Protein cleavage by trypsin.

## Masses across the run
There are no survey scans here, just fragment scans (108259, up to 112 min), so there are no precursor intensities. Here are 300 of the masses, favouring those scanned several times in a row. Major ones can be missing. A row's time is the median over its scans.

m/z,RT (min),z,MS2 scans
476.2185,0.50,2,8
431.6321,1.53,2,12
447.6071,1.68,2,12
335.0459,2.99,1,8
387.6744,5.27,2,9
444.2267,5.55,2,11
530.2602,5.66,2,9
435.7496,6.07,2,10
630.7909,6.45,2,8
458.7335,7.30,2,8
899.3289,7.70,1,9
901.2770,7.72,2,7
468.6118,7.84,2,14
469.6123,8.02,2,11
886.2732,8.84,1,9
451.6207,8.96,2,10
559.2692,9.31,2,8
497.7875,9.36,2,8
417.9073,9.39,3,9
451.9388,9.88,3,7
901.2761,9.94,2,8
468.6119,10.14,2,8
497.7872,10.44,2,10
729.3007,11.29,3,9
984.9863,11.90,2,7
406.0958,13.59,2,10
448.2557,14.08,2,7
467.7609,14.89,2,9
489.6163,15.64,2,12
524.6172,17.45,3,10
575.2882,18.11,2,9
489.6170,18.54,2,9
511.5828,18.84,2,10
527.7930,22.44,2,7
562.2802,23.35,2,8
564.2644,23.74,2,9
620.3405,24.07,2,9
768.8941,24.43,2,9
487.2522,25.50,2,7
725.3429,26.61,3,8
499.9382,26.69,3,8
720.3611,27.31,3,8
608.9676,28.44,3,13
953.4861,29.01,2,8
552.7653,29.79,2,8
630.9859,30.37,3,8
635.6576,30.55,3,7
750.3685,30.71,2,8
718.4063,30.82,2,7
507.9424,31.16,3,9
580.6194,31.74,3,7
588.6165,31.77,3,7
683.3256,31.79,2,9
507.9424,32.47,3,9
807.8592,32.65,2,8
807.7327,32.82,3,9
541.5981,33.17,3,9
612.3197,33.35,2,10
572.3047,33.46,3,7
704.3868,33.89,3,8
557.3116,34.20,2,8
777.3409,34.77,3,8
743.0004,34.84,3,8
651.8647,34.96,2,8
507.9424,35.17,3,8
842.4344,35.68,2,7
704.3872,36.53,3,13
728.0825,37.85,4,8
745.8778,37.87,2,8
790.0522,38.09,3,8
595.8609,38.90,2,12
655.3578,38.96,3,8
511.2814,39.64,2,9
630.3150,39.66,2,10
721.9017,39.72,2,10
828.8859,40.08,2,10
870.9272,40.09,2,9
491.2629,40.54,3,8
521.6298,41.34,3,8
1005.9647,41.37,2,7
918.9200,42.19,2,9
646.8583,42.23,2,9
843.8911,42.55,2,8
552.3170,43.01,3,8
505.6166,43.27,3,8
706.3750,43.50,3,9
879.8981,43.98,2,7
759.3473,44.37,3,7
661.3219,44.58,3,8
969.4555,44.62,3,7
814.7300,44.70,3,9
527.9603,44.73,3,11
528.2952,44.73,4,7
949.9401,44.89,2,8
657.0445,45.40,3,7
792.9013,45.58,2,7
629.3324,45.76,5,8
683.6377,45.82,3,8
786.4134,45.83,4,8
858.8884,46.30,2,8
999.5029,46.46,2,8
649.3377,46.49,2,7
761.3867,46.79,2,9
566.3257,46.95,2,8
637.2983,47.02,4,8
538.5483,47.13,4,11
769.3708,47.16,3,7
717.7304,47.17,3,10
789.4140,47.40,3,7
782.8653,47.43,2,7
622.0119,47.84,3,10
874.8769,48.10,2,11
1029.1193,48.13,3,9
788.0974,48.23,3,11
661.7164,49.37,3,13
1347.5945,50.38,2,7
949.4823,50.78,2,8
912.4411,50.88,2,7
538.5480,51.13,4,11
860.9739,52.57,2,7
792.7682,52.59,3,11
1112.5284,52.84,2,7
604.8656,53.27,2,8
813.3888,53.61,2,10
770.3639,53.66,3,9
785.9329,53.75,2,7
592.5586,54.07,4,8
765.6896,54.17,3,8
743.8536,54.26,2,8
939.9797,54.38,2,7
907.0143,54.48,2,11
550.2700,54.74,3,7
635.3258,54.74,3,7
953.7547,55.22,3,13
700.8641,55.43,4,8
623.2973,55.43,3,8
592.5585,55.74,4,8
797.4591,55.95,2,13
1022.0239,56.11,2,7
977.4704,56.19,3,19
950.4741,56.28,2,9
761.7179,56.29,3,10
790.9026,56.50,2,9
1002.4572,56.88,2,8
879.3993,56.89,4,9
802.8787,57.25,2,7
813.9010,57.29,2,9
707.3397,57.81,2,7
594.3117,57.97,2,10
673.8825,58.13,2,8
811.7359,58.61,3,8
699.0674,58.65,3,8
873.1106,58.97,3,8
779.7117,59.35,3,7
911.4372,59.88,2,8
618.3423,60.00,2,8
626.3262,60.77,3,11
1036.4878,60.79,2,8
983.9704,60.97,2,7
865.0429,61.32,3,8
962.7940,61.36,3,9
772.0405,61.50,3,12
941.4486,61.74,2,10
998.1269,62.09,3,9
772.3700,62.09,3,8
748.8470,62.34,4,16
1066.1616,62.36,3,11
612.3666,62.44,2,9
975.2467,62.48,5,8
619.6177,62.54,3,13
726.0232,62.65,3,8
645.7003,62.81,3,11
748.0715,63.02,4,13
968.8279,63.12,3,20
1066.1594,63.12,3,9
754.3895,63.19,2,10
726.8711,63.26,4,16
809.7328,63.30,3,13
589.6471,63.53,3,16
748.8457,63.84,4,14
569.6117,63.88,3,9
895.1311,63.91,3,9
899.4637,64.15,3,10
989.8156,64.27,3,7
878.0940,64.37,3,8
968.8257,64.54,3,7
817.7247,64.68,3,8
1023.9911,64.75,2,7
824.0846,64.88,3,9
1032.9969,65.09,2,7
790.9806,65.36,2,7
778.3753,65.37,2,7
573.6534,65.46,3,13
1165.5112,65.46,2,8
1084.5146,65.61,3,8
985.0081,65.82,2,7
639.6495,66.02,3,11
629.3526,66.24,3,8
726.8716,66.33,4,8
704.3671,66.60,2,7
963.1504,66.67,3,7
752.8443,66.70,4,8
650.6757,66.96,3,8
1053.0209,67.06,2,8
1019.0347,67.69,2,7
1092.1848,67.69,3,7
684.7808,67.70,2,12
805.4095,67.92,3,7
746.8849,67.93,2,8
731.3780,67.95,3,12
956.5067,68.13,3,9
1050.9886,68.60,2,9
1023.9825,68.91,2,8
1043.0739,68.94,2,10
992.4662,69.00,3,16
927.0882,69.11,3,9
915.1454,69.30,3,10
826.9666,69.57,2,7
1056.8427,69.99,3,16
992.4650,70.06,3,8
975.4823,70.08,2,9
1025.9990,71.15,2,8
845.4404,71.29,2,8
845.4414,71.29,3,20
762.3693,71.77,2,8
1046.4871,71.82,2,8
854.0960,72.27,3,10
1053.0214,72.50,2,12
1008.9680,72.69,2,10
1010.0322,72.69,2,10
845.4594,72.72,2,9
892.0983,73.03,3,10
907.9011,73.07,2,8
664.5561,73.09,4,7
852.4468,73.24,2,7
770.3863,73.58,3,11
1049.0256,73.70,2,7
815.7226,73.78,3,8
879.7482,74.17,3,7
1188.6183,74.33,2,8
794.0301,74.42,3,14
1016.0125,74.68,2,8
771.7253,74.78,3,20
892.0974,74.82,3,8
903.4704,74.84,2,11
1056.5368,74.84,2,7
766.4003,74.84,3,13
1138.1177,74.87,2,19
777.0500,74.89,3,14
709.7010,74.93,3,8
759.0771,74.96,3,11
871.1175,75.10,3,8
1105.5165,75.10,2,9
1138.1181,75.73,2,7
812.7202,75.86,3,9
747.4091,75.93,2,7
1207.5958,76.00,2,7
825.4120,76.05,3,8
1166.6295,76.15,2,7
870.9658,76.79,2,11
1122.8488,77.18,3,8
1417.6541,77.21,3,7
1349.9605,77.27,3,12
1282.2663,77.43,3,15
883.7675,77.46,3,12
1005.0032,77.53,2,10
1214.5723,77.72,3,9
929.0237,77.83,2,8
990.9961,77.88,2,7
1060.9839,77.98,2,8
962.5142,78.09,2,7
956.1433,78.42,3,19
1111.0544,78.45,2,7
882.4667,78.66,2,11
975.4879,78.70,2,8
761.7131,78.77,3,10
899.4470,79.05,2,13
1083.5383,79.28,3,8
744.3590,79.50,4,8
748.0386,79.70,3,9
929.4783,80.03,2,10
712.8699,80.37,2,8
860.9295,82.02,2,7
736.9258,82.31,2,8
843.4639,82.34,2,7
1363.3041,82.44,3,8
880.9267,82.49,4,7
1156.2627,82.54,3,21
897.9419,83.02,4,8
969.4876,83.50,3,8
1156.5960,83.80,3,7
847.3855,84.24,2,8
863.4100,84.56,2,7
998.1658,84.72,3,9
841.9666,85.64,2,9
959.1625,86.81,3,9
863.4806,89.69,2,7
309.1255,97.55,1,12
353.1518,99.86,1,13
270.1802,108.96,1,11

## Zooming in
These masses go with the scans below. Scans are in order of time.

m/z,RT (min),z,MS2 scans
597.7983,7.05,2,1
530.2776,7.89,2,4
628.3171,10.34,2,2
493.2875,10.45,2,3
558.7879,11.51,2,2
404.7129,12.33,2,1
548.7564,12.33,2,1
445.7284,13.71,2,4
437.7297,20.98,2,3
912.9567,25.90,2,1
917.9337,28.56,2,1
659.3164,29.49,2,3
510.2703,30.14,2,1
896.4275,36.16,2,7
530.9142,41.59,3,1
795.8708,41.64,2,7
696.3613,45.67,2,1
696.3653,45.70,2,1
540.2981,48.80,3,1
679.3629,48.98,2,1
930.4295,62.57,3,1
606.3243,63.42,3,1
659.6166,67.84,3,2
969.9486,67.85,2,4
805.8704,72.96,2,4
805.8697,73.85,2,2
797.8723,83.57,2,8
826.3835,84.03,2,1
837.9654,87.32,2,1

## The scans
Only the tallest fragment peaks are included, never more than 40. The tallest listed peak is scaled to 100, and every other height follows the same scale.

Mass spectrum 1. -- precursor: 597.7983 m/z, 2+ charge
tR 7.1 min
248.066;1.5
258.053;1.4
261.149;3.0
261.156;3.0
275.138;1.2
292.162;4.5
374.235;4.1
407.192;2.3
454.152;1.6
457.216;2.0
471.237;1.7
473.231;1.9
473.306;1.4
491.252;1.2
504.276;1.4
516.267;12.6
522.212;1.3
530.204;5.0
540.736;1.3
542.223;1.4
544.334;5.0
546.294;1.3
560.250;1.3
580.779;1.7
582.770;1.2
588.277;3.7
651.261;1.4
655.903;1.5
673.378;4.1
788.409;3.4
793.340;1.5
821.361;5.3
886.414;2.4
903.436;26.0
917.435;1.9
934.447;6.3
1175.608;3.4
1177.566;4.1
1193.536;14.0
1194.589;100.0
Best hit: YKDDEAVLNK
Confidence in the match: almost certain
Fragment ions: y2 261.156 | b2-NH3 275.138 | b2 292.162 | y3 374.235 | b3 407.192 | y4 473.306 | y9 2+ 516.267 | b4 522.212 | y5 544.334 | b5 651.261 | y6 673.378 | y7 788.409 | b7 821.361 | y8-NH3 886.414 | y8 903.436 | b8-NH3 917.435 | b8 934.447 | parent 1194.589

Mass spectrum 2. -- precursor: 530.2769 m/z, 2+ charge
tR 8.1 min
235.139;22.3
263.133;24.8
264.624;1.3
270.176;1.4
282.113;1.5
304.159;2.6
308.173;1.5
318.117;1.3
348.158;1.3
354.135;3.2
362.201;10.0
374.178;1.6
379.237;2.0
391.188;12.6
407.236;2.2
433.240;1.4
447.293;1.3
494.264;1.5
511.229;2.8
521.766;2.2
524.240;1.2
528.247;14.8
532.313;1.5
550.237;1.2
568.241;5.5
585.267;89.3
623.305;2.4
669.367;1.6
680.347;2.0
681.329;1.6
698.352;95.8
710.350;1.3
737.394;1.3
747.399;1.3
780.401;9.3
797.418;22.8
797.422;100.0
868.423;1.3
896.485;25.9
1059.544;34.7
Best hit: YVVLGHSER
Confidence in the match: more likely than not
Other contenders: YVVIGHSER (less likely)
The I/L forms fit the peaks equally well.
Fragment ions for the leading candidate: a2 235.139 | b2 263.133 | y4 2+ 264.624 | int(VLG) 270.176 | y2 304.159 | int(HSE) 354.135 | b3 362.201 | y3 391.188 | int(VLGH) 407.236 | y4-NH3 511.229 | parent-NH3 2+ 521.766 | y4 528.247 | b5 532.313 | y5-NH3 568.241 | y5 585.267 | b6 669.367 | y6-H2O 680.347 | y6-NH3 681.329 | y6 698.352 | y7-NH3 780.401 | y7 797.422 | y8 896.485 | parent 1059.544

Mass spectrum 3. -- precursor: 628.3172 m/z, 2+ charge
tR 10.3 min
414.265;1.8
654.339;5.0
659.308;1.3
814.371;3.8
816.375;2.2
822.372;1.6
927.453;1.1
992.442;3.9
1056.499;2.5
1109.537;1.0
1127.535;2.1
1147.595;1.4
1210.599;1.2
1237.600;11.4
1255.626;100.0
Best hit: KAELC[Carbamidomethyl]GYTSVK
Confidence in the match: almost certain
Fragment ions: y6 654.339 | b6 659.308 | y7 814.371 | b7 822.372 | y8 927.453 | b9-H2O 992.442 | y9 1056.499 | b10 1109.537 | y10 1127.535 | parent 1255.626

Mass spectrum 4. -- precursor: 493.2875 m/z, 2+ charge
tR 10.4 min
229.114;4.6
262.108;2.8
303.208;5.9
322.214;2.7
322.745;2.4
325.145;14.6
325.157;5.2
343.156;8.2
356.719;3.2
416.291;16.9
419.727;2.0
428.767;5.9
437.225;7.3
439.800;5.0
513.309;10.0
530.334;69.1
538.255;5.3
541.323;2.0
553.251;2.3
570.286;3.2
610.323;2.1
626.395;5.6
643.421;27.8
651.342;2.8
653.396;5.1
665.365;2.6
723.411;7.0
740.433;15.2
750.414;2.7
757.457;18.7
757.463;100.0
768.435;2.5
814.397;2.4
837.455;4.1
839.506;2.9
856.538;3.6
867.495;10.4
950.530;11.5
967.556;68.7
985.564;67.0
Best hit: EVNLNIKR
Confidence in the match: almost certain
Fragment ions: b2 229.114 | y2 303.208 | y5 2+ 322.214 | b3-H2O 325.145 | b3 343.156 | y3 416.291 | y7 2+ 428.767 | y4-NH3 513.309 | y4 530.334 | b5-NH3 553.251 | b5 570.286 | y5-NH3 626.395 | y5 643.421 | b6-H2O 665.365 | y6-NH3 740.433 | y6 757.463 | y7-NH3 839.506 | y7 856.538 | parent 985.564

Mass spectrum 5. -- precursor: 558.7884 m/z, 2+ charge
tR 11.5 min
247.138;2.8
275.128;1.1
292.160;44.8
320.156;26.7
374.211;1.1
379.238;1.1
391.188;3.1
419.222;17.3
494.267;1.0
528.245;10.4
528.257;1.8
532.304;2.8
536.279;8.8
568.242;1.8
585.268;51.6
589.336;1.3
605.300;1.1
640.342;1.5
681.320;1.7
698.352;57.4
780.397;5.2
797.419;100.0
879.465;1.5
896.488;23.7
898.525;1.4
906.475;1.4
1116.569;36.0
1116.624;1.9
Best hit: [Carbamidomethyl]-YVVLGHSER
Confidence in the match: about even
Other contenders: [Carbamidomethyl]-YVVIGHSER (about even)
The I/L forms fit the peaks equally well.
Fragment ions for the leading candidate: a2 292.160 | b2 320.156 | y3 391.188 | b3 419.222 | y4 528.257 | b4 532.304 | y5-NH3 568.242 | y5 585.268 | b5 589.336 | y6-NH3 681.320 | y6 698.352 | y7-NH3 780.397 | y7 797.419 | y8-NH3 879.465 | y8 896.488 | parent 1116.569

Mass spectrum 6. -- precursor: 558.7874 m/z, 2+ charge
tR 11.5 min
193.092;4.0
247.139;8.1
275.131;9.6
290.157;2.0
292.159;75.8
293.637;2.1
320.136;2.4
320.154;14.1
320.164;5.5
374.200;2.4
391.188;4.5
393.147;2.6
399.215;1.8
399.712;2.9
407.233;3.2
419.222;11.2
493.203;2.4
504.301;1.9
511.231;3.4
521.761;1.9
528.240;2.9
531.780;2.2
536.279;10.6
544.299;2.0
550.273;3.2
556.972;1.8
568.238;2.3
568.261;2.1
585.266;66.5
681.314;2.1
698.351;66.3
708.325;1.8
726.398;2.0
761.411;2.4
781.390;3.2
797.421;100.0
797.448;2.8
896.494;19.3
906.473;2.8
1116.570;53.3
Best hit: [Carbamidomethyl]-YVVLGHSER
Confidence in the match: about even
Other contenders: [Carbamidomethyl]-YVVIGHSER (about even)
The I/L forms fit the peaks equally well.
Fragment ions for the leading candidate: a2 292.159 | b2 320.164 | y3 391.188 | y7 2+ 399.215 | b3 419.222 | y4-NH3 511.231 | y4 528.240 | parent-NH3 2+ 550.273 | y5-NH3 568.238 | y5 585.266 | y6-NH3 681.314 | y6 698.351 | b6 726.398 | y7 797.421 | y8 896.494 | parent 1116.570

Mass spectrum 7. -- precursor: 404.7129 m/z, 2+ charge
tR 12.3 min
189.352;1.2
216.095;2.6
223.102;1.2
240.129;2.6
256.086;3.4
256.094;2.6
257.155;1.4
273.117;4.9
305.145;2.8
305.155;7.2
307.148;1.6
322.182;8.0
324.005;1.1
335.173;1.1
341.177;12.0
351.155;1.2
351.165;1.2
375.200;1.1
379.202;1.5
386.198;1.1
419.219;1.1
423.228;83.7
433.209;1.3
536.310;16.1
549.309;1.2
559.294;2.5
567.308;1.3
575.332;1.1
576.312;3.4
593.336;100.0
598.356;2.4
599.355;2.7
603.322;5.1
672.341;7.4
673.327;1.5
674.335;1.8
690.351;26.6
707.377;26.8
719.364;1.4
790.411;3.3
Best hit: TNGITFR
Confidence in the match: almost certain
Fragment ions: b2 216.095 | b3-NH3 256.094 | b3 273.117 | y2-NH3 305.155 | y2 322.182 | b4 386.198 | int(GITF) 419.219 | y3 423.228 | y4 536.310 | y5-NH3 576.312 | y5 593.336 | y6-NH3 690.351 | y6 707.377

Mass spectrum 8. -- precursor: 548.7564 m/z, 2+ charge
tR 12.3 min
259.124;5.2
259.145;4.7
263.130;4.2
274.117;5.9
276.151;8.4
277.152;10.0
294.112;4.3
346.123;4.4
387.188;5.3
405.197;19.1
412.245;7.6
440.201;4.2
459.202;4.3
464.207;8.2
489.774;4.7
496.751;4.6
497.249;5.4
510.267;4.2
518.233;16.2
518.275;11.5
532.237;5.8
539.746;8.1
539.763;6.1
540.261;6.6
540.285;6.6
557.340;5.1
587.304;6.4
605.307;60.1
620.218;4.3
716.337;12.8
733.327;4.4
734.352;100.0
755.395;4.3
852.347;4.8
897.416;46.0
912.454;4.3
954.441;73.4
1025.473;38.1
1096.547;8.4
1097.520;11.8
Best hit: AAGYESLEEK
Confidence in the match: almost certain
Fragment ions: y2-NH3 259.124 | y2 276.151 | y3-H2O 387.188 | y3 405.197 | y7-H2O 2+ 440.201 | int(ESLE) 459.202 | y4 518.275 | parent-H2O 2+ 539.763 | parent-H2O 2+ iso1 540.261 | y5-H2O 587.304 | y5 605.307 | y6-H2O 716.337 | y6 734.352 | y7 897.416 | y8 954.441 | y9 1025.473

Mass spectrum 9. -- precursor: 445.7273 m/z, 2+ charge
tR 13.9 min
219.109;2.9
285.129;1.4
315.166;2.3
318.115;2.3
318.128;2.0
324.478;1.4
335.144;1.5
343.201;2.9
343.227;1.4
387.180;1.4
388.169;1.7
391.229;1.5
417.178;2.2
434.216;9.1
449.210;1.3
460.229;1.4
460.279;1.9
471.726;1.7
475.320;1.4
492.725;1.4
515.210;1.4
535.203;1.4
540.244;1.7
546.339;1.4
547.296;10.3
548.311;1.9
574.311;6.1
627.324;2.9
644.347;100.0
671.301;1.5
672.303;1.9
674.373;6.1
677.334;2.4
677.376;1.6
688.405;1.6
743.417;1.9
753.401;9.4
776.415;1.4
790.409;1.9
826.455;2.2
Best hit: M[Oxidation]VPLVC[Carbamidomethyl]R
Confidence in the match: about even
Other contenders: M[Oxidation]VPIVC[Carbamidomethyl]R (about even)
The I/L forms fit the peaks equally well.
Fragment ions for the leading candidate: y2-NH3 318.115 | y2 335.144 | y3 434.216 | y4 547.296 | y5-NH3 627.324 | y5 644.347 | y6 743.417

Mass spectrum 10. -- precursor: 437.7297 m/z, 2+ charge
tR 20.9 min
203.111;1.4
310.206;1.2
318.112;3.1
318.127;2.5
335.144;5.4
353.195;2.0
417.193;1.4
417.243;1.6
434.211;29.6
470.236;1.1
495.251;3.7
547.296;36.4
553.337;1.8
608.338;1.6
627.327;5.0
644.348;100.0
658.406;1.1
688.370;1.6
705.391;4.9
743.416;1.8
Best hit: MVPLVC[Carbamidomethyl]R
Confidence in the match: about even
Other contenders: MVPIVC[Carbamidomethyl]R (about even)
The I/L forms fit the peaks equally well.
Fragment ions for the leading candidate: y2 335.144 | y3 434.211 | int(PLVC[Carbamidomethyl]) 470.236 | y4 547.296 | y5-NH3 627.327 | y5 644.348 | y6 743.416

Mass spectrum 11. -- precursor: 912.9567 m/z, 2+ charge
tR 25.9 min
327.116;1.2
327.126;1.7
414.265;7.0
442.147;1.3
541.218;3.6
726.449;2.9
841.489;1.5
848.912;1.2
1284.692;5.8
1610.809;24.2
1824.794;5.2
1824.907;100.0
Best hit: VDPNDPAFENPSKPIGK
Confidence in the match: highly likely
Fragment ions: int(DPN) 327.126 | y4 414.265 | b5 541.218 | y7 726.449 | y12 1284.692 | y15 1610.809 | parent 1824.907

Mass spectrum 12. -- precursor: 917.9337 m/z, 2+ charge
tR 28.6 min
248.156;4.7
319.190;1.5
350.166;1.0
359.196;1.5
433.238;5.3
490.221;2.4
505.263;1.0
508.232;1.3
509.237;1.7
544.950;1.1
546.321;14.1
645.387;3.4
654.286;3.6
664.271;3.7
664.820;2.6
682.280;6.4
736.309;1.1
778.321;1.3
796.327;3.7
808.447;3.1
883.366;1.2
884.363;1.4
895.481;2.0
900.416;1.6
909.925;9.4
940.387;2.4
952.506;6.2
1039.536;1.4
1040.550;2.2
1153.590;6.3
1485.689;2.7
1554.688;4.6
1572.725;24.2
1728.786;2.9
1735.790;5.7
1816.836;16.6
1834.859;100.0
Best hit: no confident match

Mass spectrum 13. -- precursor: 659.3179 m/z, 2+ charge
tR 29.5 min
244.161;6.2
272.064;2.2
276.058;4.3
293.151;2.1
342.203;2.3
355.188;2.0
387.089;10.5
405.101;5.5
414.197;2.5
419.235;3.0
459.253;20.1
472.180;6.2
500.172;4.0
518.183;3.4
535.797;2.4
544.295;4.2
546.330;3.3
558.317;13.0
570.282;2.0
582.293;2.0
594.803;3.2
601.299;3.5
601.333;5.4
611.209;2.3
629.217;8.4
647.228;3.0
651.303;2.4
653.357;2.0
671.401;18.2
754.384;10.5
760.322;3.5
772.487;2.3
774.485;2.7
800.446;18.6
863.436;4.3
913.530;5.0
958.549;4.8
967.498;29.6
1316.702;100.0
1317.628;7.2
Best hit: EC[Carbamidomethyl]DLEIVSQPK
Confidence in the match: almost certain
Fragment ions: y2 244.161 | b2-H2O 272.064 | y3-NH3 355.188 | b3-H2O 387.089 | b3 405.101 | y4 459.253 | b4-H2O 500.172 | b4 518.183 | y5 558.317 | y10 2+ 594.803 | b5-H2O 629.217 | b5 647.228 | y6 671.401 | b6 760.322 | y7 800.446 | y8 913.530 | parent 1317.628

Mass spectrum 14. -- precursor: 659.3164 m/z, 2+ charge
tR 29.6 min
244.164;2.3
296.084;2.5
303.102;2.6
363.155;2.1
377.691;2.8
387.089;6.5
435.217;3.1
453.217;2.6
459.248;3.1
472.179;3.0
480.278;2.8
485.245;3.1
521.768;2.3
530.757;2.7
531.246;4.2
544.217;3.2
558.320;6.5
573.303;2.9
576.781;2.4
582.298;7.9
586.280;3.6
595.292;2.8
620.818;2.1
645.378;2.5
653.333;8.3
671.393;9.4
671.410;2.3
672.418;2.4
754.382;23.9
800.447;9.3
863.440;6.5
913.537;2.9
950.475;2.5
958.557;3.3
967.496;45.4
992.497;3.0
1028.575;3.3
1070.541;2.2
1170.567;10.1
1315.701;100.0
The same precursor as scan 13 and at about the same time. Shared peaks include that scan's y2, y4, y5, y6, y7 and y8.
Best hit: EC[Carbamidomethyl]DLEIVSQPK
Confidence in the match: almost certain
Fragment ions: y2 244.164 | b3-H2O 387.089 | y4 459.248 | y5 558.320 | y10-NH3 2+ 586.280 | y6 671.410 | y7 800.447 | y8 913.537 | y9 1028.575 | y10-H2O 1170.567

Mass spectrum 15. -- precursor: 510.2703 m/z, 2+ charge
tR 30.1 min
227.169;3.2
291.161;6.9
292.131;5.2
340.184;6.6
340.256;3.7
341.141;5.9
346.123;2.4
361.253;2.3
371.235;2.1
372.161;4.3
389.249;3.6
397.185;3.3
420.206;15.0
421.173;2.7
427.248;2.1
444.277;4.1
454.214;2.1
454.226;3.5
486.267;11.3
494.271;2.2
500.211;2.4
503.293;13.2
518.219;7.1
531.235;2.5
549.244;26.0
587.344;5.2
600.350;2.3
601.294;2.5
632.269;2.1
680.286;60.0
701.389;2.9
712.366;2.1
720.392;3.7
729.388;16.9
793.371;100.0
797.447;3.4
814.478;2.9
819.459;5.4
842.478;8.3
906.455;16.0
Best hit: LLLMEESGK
Confidence in the match: almost certain
Fragment ions: b2 227.169 | y3 291.161 | b3 340.256 | int(EES) 346.123 | y7 2+ 397.185 | y4 420.206 | y5-H2O 531.235 | y5 549.244 | b5 600.350 | y6 680.286 | a6 701.389 | b6 729.388 | y7 793.371 | y8 906.455

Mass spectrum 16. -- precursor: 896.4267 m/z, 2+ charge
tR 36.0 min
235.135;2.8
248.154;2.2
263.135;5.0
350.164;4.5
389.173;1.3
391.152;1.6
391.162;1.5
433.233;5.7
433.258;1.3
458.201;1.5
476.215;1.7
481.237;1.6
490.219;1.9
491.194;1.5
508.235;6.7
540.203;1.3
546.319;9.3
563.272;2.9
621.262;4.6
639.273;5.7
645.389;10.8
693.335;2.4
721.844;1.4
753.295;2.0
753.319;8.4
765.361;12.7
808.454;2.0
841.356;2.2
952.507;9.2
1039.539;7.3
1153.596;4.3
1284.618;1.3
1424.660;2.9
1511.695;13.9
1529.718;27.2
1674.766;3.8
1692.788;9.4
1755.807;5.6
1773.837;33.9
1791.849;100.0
Best hit: VYSGTMNSGSYVLNATK
Confidence in the match: almost certain
Fragment ions: y2 248.154 | b2 263.135 | b3 350.164 | b4-H2O 389.173 | y4 433.233 | b5-H2O 490.219 | b5 508.235 | y5 546.319 | b6-H2O 621.262 | b6 639.273 | y6 645.389 | y13 2+ 693.335 | y14 2+ 721.844 | b7 753.319 | y15 2+ 765.361 | y7 808.454 | y9 952.507 | y10 1039.539 | y11 1153.596 | y12 1284.618 | y14-H2O 1424.660 | y15-H2O 1511.695 | y15 1529.718 | y16-H2O 1674.766 | y16 1692.788 | parent 1791.849

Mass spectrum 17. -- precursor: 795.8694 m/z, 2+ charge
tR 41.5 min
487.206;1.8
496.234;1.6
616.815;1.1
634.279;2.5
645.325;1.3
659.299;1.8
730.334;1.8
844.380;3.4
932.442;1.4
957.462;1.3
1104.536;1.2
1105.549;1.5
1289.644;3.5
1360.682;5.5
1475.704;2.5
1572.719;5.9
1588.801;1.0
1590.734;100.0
Best hit: DDAGKFLNAYYDAK
Confidence in the match: almost certain
Fragment ions: b5 487.206 | y4 496.234 | y10 2+ 616.815 | b6 634.279 | y11 2+ 645.325 | y5 659.299 | y6 730.334 | y7 844.380 | b9 932.442 | y8 957.462 | y9 1104.536 | y9 iso1 1105.549 | y11 1289.644 | y12 1360.682 | y13 1475.704 | parent 1590.734

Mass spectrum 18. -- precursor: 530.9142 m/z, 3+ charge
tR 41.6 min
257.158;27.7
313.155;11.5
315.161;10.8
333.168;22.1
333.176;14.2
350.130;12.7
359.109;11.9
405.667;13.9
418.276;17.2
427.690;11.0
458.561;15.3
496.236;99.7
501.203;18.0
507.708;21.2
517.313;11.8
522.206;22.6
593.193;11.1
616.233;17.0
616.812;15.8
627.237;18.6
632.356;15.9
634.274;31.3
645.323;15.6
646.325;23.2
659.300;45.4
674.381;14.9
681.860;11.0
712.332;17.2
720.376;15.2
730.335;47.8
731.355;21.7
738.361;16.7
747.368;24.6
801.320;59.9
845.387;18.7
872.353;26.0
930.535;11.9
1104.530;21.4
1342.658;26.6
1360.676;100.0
Same neutral mass as scan 17, at another charge and at about the same time. The peaks in common include scan 17's b6, y4, y5, y6, y9, y10 2+, y11 2+ and y12.
Best hit: DDAGKFLNAYYDAK
Confidence in the match: almost certain
Fragment ions: int(AGK) 257.158 | y3-H2O 315.161 | y3 333.176 | int(YDA) 350.130 | y4 496.236 | y10 2+ 616.812 | b6 634.274 | y11 2+ 645.323 | y5 659.300 | y6-H2O 712.332 | y6 730.335 | y13 2+ 738.361 | b7 747.368 | y9 1104.530 | y12-H2O 1342.658 | y12 1360.676

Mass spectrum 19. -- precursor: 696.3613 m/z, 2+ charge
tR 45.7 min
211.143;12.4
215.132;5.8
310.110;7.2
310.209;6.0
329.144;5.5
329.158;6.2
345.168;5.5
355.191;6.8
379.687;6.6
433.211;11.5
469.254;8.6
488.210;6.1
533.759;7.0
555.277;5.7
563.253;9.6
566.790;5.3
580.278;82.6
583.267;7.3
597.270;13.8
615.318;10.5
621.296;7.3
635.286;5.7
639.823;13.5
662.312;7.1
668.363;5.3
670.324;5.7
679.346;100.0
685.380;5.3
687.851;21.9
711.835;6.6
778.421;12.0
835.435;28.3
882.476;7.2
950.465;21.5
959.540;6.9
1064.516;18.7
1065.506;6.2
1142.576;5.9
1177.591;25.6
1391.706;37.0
Best hit: ITLNDGVVFSNGR
Confidence in the match: almost certain
Fragment ions: b3-H2O 310.209 | y3-NH3 329.158 | y4 433.211 | y5-NH3 563.253 | y5 580.278 | y12 2+ 639.823 | y6-NH3 662.312 | y6 679.346 | parent-NH3 2+ 687.851 | y7 778.421 | y8 835.435 | y9 950.465 | y10 1064.516 | b11-H2O 1142.576 | y11 1177.591

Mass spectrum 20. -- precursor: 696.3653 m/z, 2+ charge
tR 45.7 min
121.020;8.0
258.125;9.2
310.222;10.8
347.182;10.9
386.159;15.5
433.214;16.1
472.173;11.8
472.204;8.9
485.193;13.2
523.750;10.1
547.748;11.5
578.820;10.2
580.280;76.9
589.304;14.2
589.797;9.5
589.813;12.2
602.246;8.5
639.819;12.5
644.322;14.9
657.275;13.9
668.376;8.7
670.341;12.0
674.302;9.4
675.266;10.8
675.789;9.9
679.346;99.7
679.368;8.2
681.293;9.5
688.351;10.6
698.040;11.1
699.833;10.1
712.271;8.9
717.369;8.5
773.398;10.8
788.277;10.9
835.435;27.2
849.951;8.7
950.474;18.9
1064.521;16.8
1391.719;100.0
The same precursor as scan 19 and at about the same time. The peaks in common include that scan's y4, y5, y6, y8, y9, y10 and y12 2+.
Best hit: ITLNDGVVFSNGR
Confidence in the match: almost certain
Fragment ions: y4 433.214 | y10-H2O 2+ 523.750 | y5 580.280 | y11 2+ 589.304 | y12 2+ 639.819 | y6 679.346 | y8 835.435 | y9 950.474 | y10 1064.521 | parent 1391.719

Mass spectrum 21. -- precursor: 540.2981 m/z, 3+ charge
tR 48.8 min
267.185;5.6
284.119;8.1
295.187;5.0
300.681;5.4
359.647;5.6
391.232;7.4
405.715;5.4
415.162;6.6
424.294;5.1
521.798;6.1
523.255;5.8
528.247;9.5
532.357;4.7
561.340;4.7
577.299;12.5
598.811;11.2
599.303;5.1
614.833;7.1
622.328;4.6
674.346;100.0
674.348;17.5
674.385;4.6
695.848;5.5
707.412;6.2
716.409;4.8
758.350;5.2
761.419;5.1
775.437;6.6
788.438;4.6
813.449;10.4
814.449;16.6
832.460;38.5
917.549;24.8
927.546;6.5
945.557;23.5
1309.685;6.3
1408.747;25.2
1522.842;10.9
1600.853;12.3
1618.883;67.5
Best hit: PLVLHGGTGIPADMIK
Confidence in the match: almost certain
Fragment ions: int(PAD) 284.119 | y3 391.232 | int(PADM) 415.162 | b11 2+ 521.798 | int(PADMI) 528.247 | y5 577.299 | y12 2+ 598.811 | b13 2+ 614.833 | y6 674.348 | b7 674.385 | y15 2+ 761.419 | b8 775.437 | b9-H2O 814.449 | b9 832.460 | a10 917.549 | b10-H2O 927.546 | b10 945.557 | y13 1309.685 | y14 1408.747 | parent 1618.883

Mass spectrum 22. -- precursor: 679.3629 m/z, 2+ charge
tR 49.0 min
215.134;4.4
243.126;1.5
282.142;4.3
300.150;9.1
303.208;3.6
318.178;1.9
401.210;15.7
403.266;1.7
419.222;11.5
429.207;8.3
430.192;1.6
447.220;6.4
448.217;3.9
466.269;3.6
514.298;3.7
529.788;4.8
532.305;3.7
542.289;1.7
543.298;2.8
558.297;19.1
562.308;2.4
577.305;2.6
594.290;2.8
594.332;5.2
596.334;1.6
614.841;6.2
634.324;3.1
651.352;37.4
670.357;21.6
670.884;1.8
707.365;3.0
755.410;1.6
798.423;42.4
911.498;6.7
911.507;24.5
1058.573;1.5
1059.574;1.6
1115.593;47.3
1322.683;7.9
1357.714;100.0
Best hit: EIGFLFGQYKR
Confidence in the match: almost certain
Fragment ions: a2 215.134 | b3-H2O 282.142 | b3 300.150 | y2 303.208 | int(IGF) 318.178 | a4 419.222 | b4-H2O 429.207 | b4 447.220 | y3 466.269 | y8 2+ 529.788 | b5-H2O 542.289 | y9 2+ 558.297 | y4-NH3 577.305 | y4 594.332 | y10 2+ 614.841 | y5-NH3 634.324 | y5 651.352 | parent-H2O 2+ 670.357 | b6 707.365 | y6 798.423 | y7 911.507 | y8 1058.573 | y8 iso1 1059.574 | y9 1115.593 | parent 1357.714

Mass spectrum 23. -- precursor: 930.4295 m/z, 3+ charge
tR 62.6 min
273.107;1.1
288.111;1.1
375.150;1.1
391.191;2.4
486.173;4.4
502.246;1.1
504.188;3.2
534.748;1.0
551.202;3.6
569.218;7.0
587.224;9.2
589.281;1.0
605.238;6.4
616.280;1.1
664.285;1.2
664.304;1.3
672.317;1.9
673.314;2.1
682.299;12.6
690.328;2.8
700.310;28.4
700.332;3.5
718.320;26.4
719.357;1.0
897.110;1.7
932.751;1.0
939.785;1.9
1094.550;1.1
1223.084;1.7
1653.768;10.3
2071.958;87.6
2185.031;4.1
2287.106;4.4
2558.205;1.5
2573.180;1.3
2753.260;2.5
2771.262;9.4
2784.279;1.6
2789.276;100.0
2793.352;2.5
Best hit: ESEGTTIPTGYPPEVYC[Carbamidomethyl]EEDLFKK
Confidence in the match: highly likely
Fragment ions: int(SEGT) 375.150 | b5-H2O 486.173 | b5 504.188 | y8 2+ 534.748 | b6-H2O 587.224 | b6 605.238 | y9 2+ 616.280 | a7 690.328 | b7-H2O 700.310 | b7 718.320 | y13 1653.768 | y17 2071.958 | y18 2185.031 | y22 2573.180 | parent 2789.276

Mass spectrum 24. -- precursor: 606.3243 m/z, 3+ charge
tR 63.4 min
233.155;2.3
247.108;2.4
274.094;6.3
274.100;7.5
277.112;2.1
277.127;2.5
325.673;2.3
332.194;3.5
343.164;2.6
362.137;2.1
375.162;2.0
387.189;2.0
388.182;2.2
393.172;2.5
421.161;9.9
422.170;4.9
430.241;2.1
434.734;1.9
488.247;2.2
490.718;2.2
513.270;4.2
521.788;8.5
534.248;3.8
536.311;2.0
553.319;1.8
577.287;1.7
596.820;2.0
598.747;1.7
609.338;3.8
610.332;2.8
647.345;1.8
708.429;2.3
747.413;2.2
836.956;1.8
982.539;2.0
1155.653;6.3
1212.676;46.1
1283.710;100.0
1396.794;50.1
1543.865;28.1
Best hit: SGEFLAGLPEGRPLFAR
Confidence in the match: highly likely
Fragment ions: b3 274.100 | int(FLA) 332.194 | y9-NH3 2+ 513.270 | y9 2+ 521.788 | b5 534.248 | y15 2+ 836.956 | y10 1155.653 | y11 1212.676 | y12 1283.710 | y13 1396.794 | y14 1543.865

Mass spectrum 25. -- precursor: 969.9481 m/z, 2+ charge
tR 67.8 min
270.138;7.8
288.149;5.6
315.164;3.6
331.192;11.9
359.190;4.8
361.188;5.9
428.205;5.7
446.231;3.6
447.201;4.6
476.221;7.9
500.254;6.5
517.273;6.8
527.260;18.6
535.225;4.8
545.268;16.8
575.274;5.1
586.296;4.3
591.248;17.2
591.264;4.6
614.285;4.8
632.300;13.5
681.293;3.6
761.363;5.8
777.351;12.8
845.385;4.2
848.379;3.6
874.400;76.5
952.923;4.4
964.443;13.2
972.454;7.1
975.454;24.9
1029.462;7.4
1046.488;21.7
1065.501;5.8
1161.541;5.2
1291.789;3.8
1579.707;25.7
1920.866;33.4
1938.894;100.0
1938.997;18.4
Best hit: TSVAWSFNATPSVDDWR
Confidence in the match: almost certain
Fragment ions: b3 288.149 | b4 359.190 | y3 476.221 | a5 517.273 | b5-H2O 527.260 | int(WSFN) 535.225 | b5 545.268 | y4 591.248 | b6-H2O 614.285 | b6 632.300 | b7-H2O 761.363 | y6 777.351 | y7 874.400 | b9 964.443 | y8 975.454 | y9-NH3 1029.462 | y9 1046.488 | b10 1065.501 | parent 1938.894

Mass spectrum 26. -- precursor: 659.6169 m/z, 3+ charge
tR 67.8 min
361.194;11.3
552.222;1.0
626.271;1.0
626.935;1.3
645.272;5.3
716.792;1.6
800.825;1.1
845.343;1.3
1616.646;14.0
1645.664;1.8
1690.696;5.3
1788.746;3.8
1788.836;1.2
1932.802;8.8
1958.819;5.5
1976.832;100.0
Best hit: TSVAWSFNATPSVDDWR and a potassium ion in place of a proton (+37.956 Da), position not fixed by the fragments
Confidence in the match: about even
Fragment ions: y2 361.194 | y12 2+ 716.792 | y13-H2O 2+ 800.825 | y14 2+ 845.343 | b15 1616.646 | y15 1788.746 | parent 1976.832

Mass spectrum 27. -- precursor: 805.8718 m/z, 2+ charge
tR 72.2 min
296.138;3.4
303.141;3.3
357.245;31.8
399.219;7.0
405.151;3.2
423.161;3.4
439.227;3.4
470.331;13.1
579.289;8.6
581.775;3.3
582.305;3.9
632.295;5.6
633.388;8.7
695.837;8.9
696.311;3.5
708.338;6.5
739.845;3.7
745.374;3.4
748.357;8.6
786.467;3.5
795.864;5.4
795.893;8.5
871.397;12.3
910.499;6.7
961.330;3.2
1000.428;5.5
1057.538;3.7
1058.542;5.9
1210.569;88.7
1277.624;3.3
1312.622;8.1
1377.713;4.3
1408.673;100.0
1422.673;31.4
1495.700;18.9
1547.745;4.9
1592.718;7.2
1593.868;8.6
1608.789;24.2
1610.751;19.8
Best hit: GMFSMM[Oxidation]NYYLPLK
Confidence in the match: highly likely
Fragment ions: y3 357.245 | b4-H2O 405.151 | b4 423.161 | y4 470.331 | y5 633.388 | y7 910.499 | b8-NH3 961.330 | y8 1057.538 | y11 1422.673

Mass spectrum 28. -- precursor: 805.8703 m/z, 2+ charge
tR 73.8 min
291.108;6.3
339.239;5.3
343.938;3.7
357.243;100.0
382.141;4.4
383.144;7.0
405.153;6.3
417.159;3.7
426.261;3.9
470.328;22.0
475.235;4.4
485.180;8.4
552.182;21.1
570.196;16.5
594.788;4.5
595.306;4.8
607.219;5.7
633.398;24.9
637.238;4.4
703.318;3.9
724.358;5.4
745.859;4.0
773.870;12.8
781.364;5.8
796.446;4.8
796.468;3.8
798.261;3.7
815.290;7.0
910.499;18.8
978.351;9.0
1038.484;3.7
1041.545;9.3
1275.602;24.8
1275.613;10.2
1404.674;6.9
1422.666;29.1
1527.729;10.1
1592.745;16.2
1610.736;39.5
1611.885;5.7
Same precursor as scan 27, but 2 min later. A modification may sit on another residue here, which would move the fragments between the two sites. The peaks in common include scan 27's y3, y4, y5, y7 and y11.
Best hit: GMFSM[Oxidation]MNYYLPLK
Confidence in the match: almost certain
Fragment ions: y3-H2O 339.239 | y3 357.243 | int(FSM[Oxidation]) 382.141 | b4-H2O 405.153 | y4 470.328 | b5 570.196 | y9 2+ 594.788 | y5 633.398 | y11-NH3 2+ 703.318 | parent-CH4SO 2+ 773.870 | y6 796.468 | b7-NH3 798.261 | b7 815.290 | y7 910.499 | b8 978.351 | y8 1041.545 | y10 1275.613 | y11-H2O 1404.674 | y11 1422.666 | parent 1610.736

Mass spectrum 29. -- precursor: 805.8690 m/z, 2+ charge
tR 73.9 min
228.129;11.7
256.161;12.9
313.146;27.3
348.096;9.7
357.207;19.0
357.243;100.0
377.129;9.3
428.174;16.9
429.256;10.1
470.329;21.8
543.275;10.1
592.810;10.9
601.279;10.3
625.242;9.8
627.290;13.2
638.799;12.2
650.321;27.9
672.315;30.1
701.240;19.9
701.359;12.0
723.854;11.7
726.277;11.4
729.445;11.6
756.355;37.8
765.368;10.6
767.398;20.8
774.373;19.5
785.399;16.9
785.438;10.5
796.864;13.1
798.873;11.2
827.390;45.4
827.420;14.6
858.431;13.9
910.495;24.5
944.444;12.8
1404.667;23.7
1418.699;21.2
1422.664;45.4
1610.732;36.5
Best hit: GMFSMM[Oxidation]NYYLPLK
Confidence in the match: about even
Other contenders: GMFSM[Oxidation]MNYYLPLK (about even)
Localization is not certain.
Fragment ions for the leading candidate: y3 357.243 | y4 470.329 | b6 701.240 | parent-H2O 2+ 796.864 | y7 910.495 | y11-H2O 1404.667 | y11 1422.664 | parent 1610.732

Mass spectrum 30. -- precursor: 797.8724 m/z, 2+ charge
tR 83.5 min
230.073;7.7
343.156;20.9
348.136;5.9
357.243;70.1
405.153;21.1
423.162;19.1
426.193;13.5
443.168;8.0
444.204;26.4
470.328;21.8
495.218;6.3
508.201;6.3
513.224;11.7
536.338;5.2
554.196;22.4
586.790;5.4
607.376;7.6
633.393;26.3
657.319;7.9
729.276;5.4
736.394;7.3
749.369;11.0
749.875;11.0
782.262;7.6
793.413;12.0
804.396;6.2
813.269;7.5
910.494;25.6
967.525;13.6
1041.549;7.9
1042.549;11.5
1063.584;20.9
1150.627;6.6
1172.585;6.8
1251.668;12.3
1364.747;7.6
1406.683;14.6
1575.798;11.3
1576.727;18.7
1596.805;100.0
Relative to scan 28, the neutral mass is about 16.00 Da lighter. Recurring here: scan 28's y3, y4, y5, y7 and y8. Moved by the same mass, divided by the ion's charge: that scan's b5 to 554.196, y9 2+ to 586.790, y11 to 1406.683.
Best hit: GMFSMMNYYLPLK
Confidence in the match: almost certain
Fragment ions: y3 357.243 | b4-H2O 405.153 | b4 423.162 | y4 470.328 | b5 554.196 | y9 2+ 586.790 | y5 633.393 | b7-NH3 782.262 | y7 910.494 | y8 1041.549 | y9 1172.585 | y11 1406.683

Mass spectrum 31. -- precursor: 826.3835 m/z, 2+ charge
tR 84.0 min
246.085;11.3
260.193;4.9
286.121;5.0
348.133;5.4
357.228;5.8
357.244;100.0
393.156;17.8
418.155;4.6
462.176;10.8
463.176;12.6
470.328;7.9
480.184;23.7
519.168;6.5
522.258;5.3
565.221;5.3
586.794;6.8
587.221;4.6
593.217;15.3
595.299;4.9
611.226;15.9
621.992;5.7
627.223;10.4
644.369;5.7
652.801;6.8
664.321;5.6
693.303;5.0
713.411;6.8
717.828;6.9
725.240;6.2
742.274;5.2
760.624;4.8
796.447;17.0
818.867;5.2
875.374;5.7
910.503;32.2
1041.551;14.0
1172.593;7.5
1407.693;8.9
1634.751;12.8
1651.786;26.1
Relative to scan 30, this peptide measures about 57.02 Da heavier. Recurring here: that scan's y3, y4, y7, y8, y9 and y9 2+. Moved by the same mass: that scan's b4 to 480.184, b5 to 611.226.
Best hit: [Carbamidomethyl]-GMFSMMNYYLPLK
Confidence in the match: more likely than not
Fragment ions: b2 246.085 | y2 260.193 | y3 357.244 | b3 393.156 | b4-H2O 462.176 | y4 470.328 | b4 480.184 | y9 2+ 586.794 | b5-H2O 593.217 | b5 611.226 | b6 742.274 | y6 796.447 | y7 910.503 | y8 1041.551 | y9 1172.593

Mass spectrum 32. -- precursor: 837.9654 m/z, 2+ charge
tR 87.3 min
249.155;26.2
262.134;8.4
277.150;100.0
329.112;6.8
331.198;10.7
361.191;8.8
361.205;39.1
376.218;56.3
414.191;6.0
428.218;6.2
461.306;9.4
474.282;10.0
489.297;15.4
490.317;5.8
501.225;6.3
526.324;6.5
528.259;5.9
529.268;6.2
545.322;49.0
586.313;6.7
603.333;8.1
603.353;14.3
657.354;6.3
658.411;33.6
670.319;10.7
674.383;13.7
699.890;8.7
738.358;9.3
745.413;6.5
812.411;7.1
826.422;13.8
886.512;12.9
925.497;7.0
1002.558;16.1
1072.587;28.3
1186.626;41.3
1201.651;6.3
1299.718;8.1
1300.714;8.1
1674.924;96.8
Best hit: YLVINADDIIAIVKD
Confidence in the match: almost certain
Fragment ions: a2 249.155 | y2 262.134 | b2 277.150 | y3 361.205 | b3 376.218 | a4 461.306 | y4 474.282 | b4 489.297 | y5 545.322 | b5-NH3 586.313 | b5 603.353 | b6-NH3 657.354 | y6 658.411 | b6 674.383 | y13 2+ 699.890 | y8 886.512 | y10 1072.587 | y11 1186.626 | b11 1201.651 | y12 1299.718 | y12 iso1 1300.714 | parent 1674.924

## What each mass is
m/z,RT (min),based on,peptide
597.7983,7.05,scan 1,YKDDEAVLNK
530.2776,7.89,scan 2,YVVLGHSER (I or L uncertain)
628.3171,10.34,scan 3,KAELC[Carbamidomethyl]GYTSVK
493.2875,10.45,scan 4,EVNLNIKR
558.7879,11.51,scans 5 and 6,[Carbamidomethyl]-YVVLGHSER (I or L uncertain)
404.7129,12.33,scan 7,TNGITFR
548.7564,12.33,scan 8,AAGYESLEEK
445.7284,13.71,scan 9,M[Oxidation]VPLVC[Carbamidomethyl]R (I or L uncertain)
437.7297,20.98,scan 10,MVPLVC[Carbamidomethyl]R (I or L uncertain)
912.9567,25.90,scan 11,VDPNDPAFENPSKPIGK
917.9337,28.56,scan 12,unknown
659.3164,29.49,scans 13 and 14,EC[Carbamidomethyl]DLEIVSQPK
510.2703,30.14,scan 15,LLLMEESGK
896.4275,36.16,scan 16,VYSGTMNSGSYVLNATK
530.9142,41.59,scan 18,DDAGKFLNAYYDAK
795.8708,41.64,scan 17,DDAGKFLNAYYDAK
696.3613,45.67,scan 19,ITLNDGVVFSNGR
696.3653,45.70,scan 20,ITLNDGVVFSNGR
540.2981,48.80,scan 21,PLVLHGGTGIPADMIK
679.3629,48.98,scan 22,EIGFLFGQYKR
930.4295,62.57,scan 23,ESEGTTIPTGYPPEVYC[Carbamidomethyl]EEDLFKK
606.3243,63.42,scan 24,SGEFLAGLPEGRPLFAR
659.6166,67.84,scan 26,"TSVAWSFNATPSVDDWR plus a potassium ion in place of a proton (+37.956 Da), site not determined (only a guess)"
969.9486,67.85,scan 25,TSVAWSFNATPSVDDWR
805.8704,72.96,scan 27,GMFSMM[Oxidation]NYYLPLK
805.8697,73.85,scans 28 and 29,GMFSM[Oxidation]MNYYLPLK
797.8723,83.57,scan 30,GMFSMMNYYLPLK
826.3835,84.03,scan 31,[Carbamidomethyl]-GMFSMMNYYLPLK (uncertain)
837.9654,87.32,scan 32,YLVINADDIIAIVKD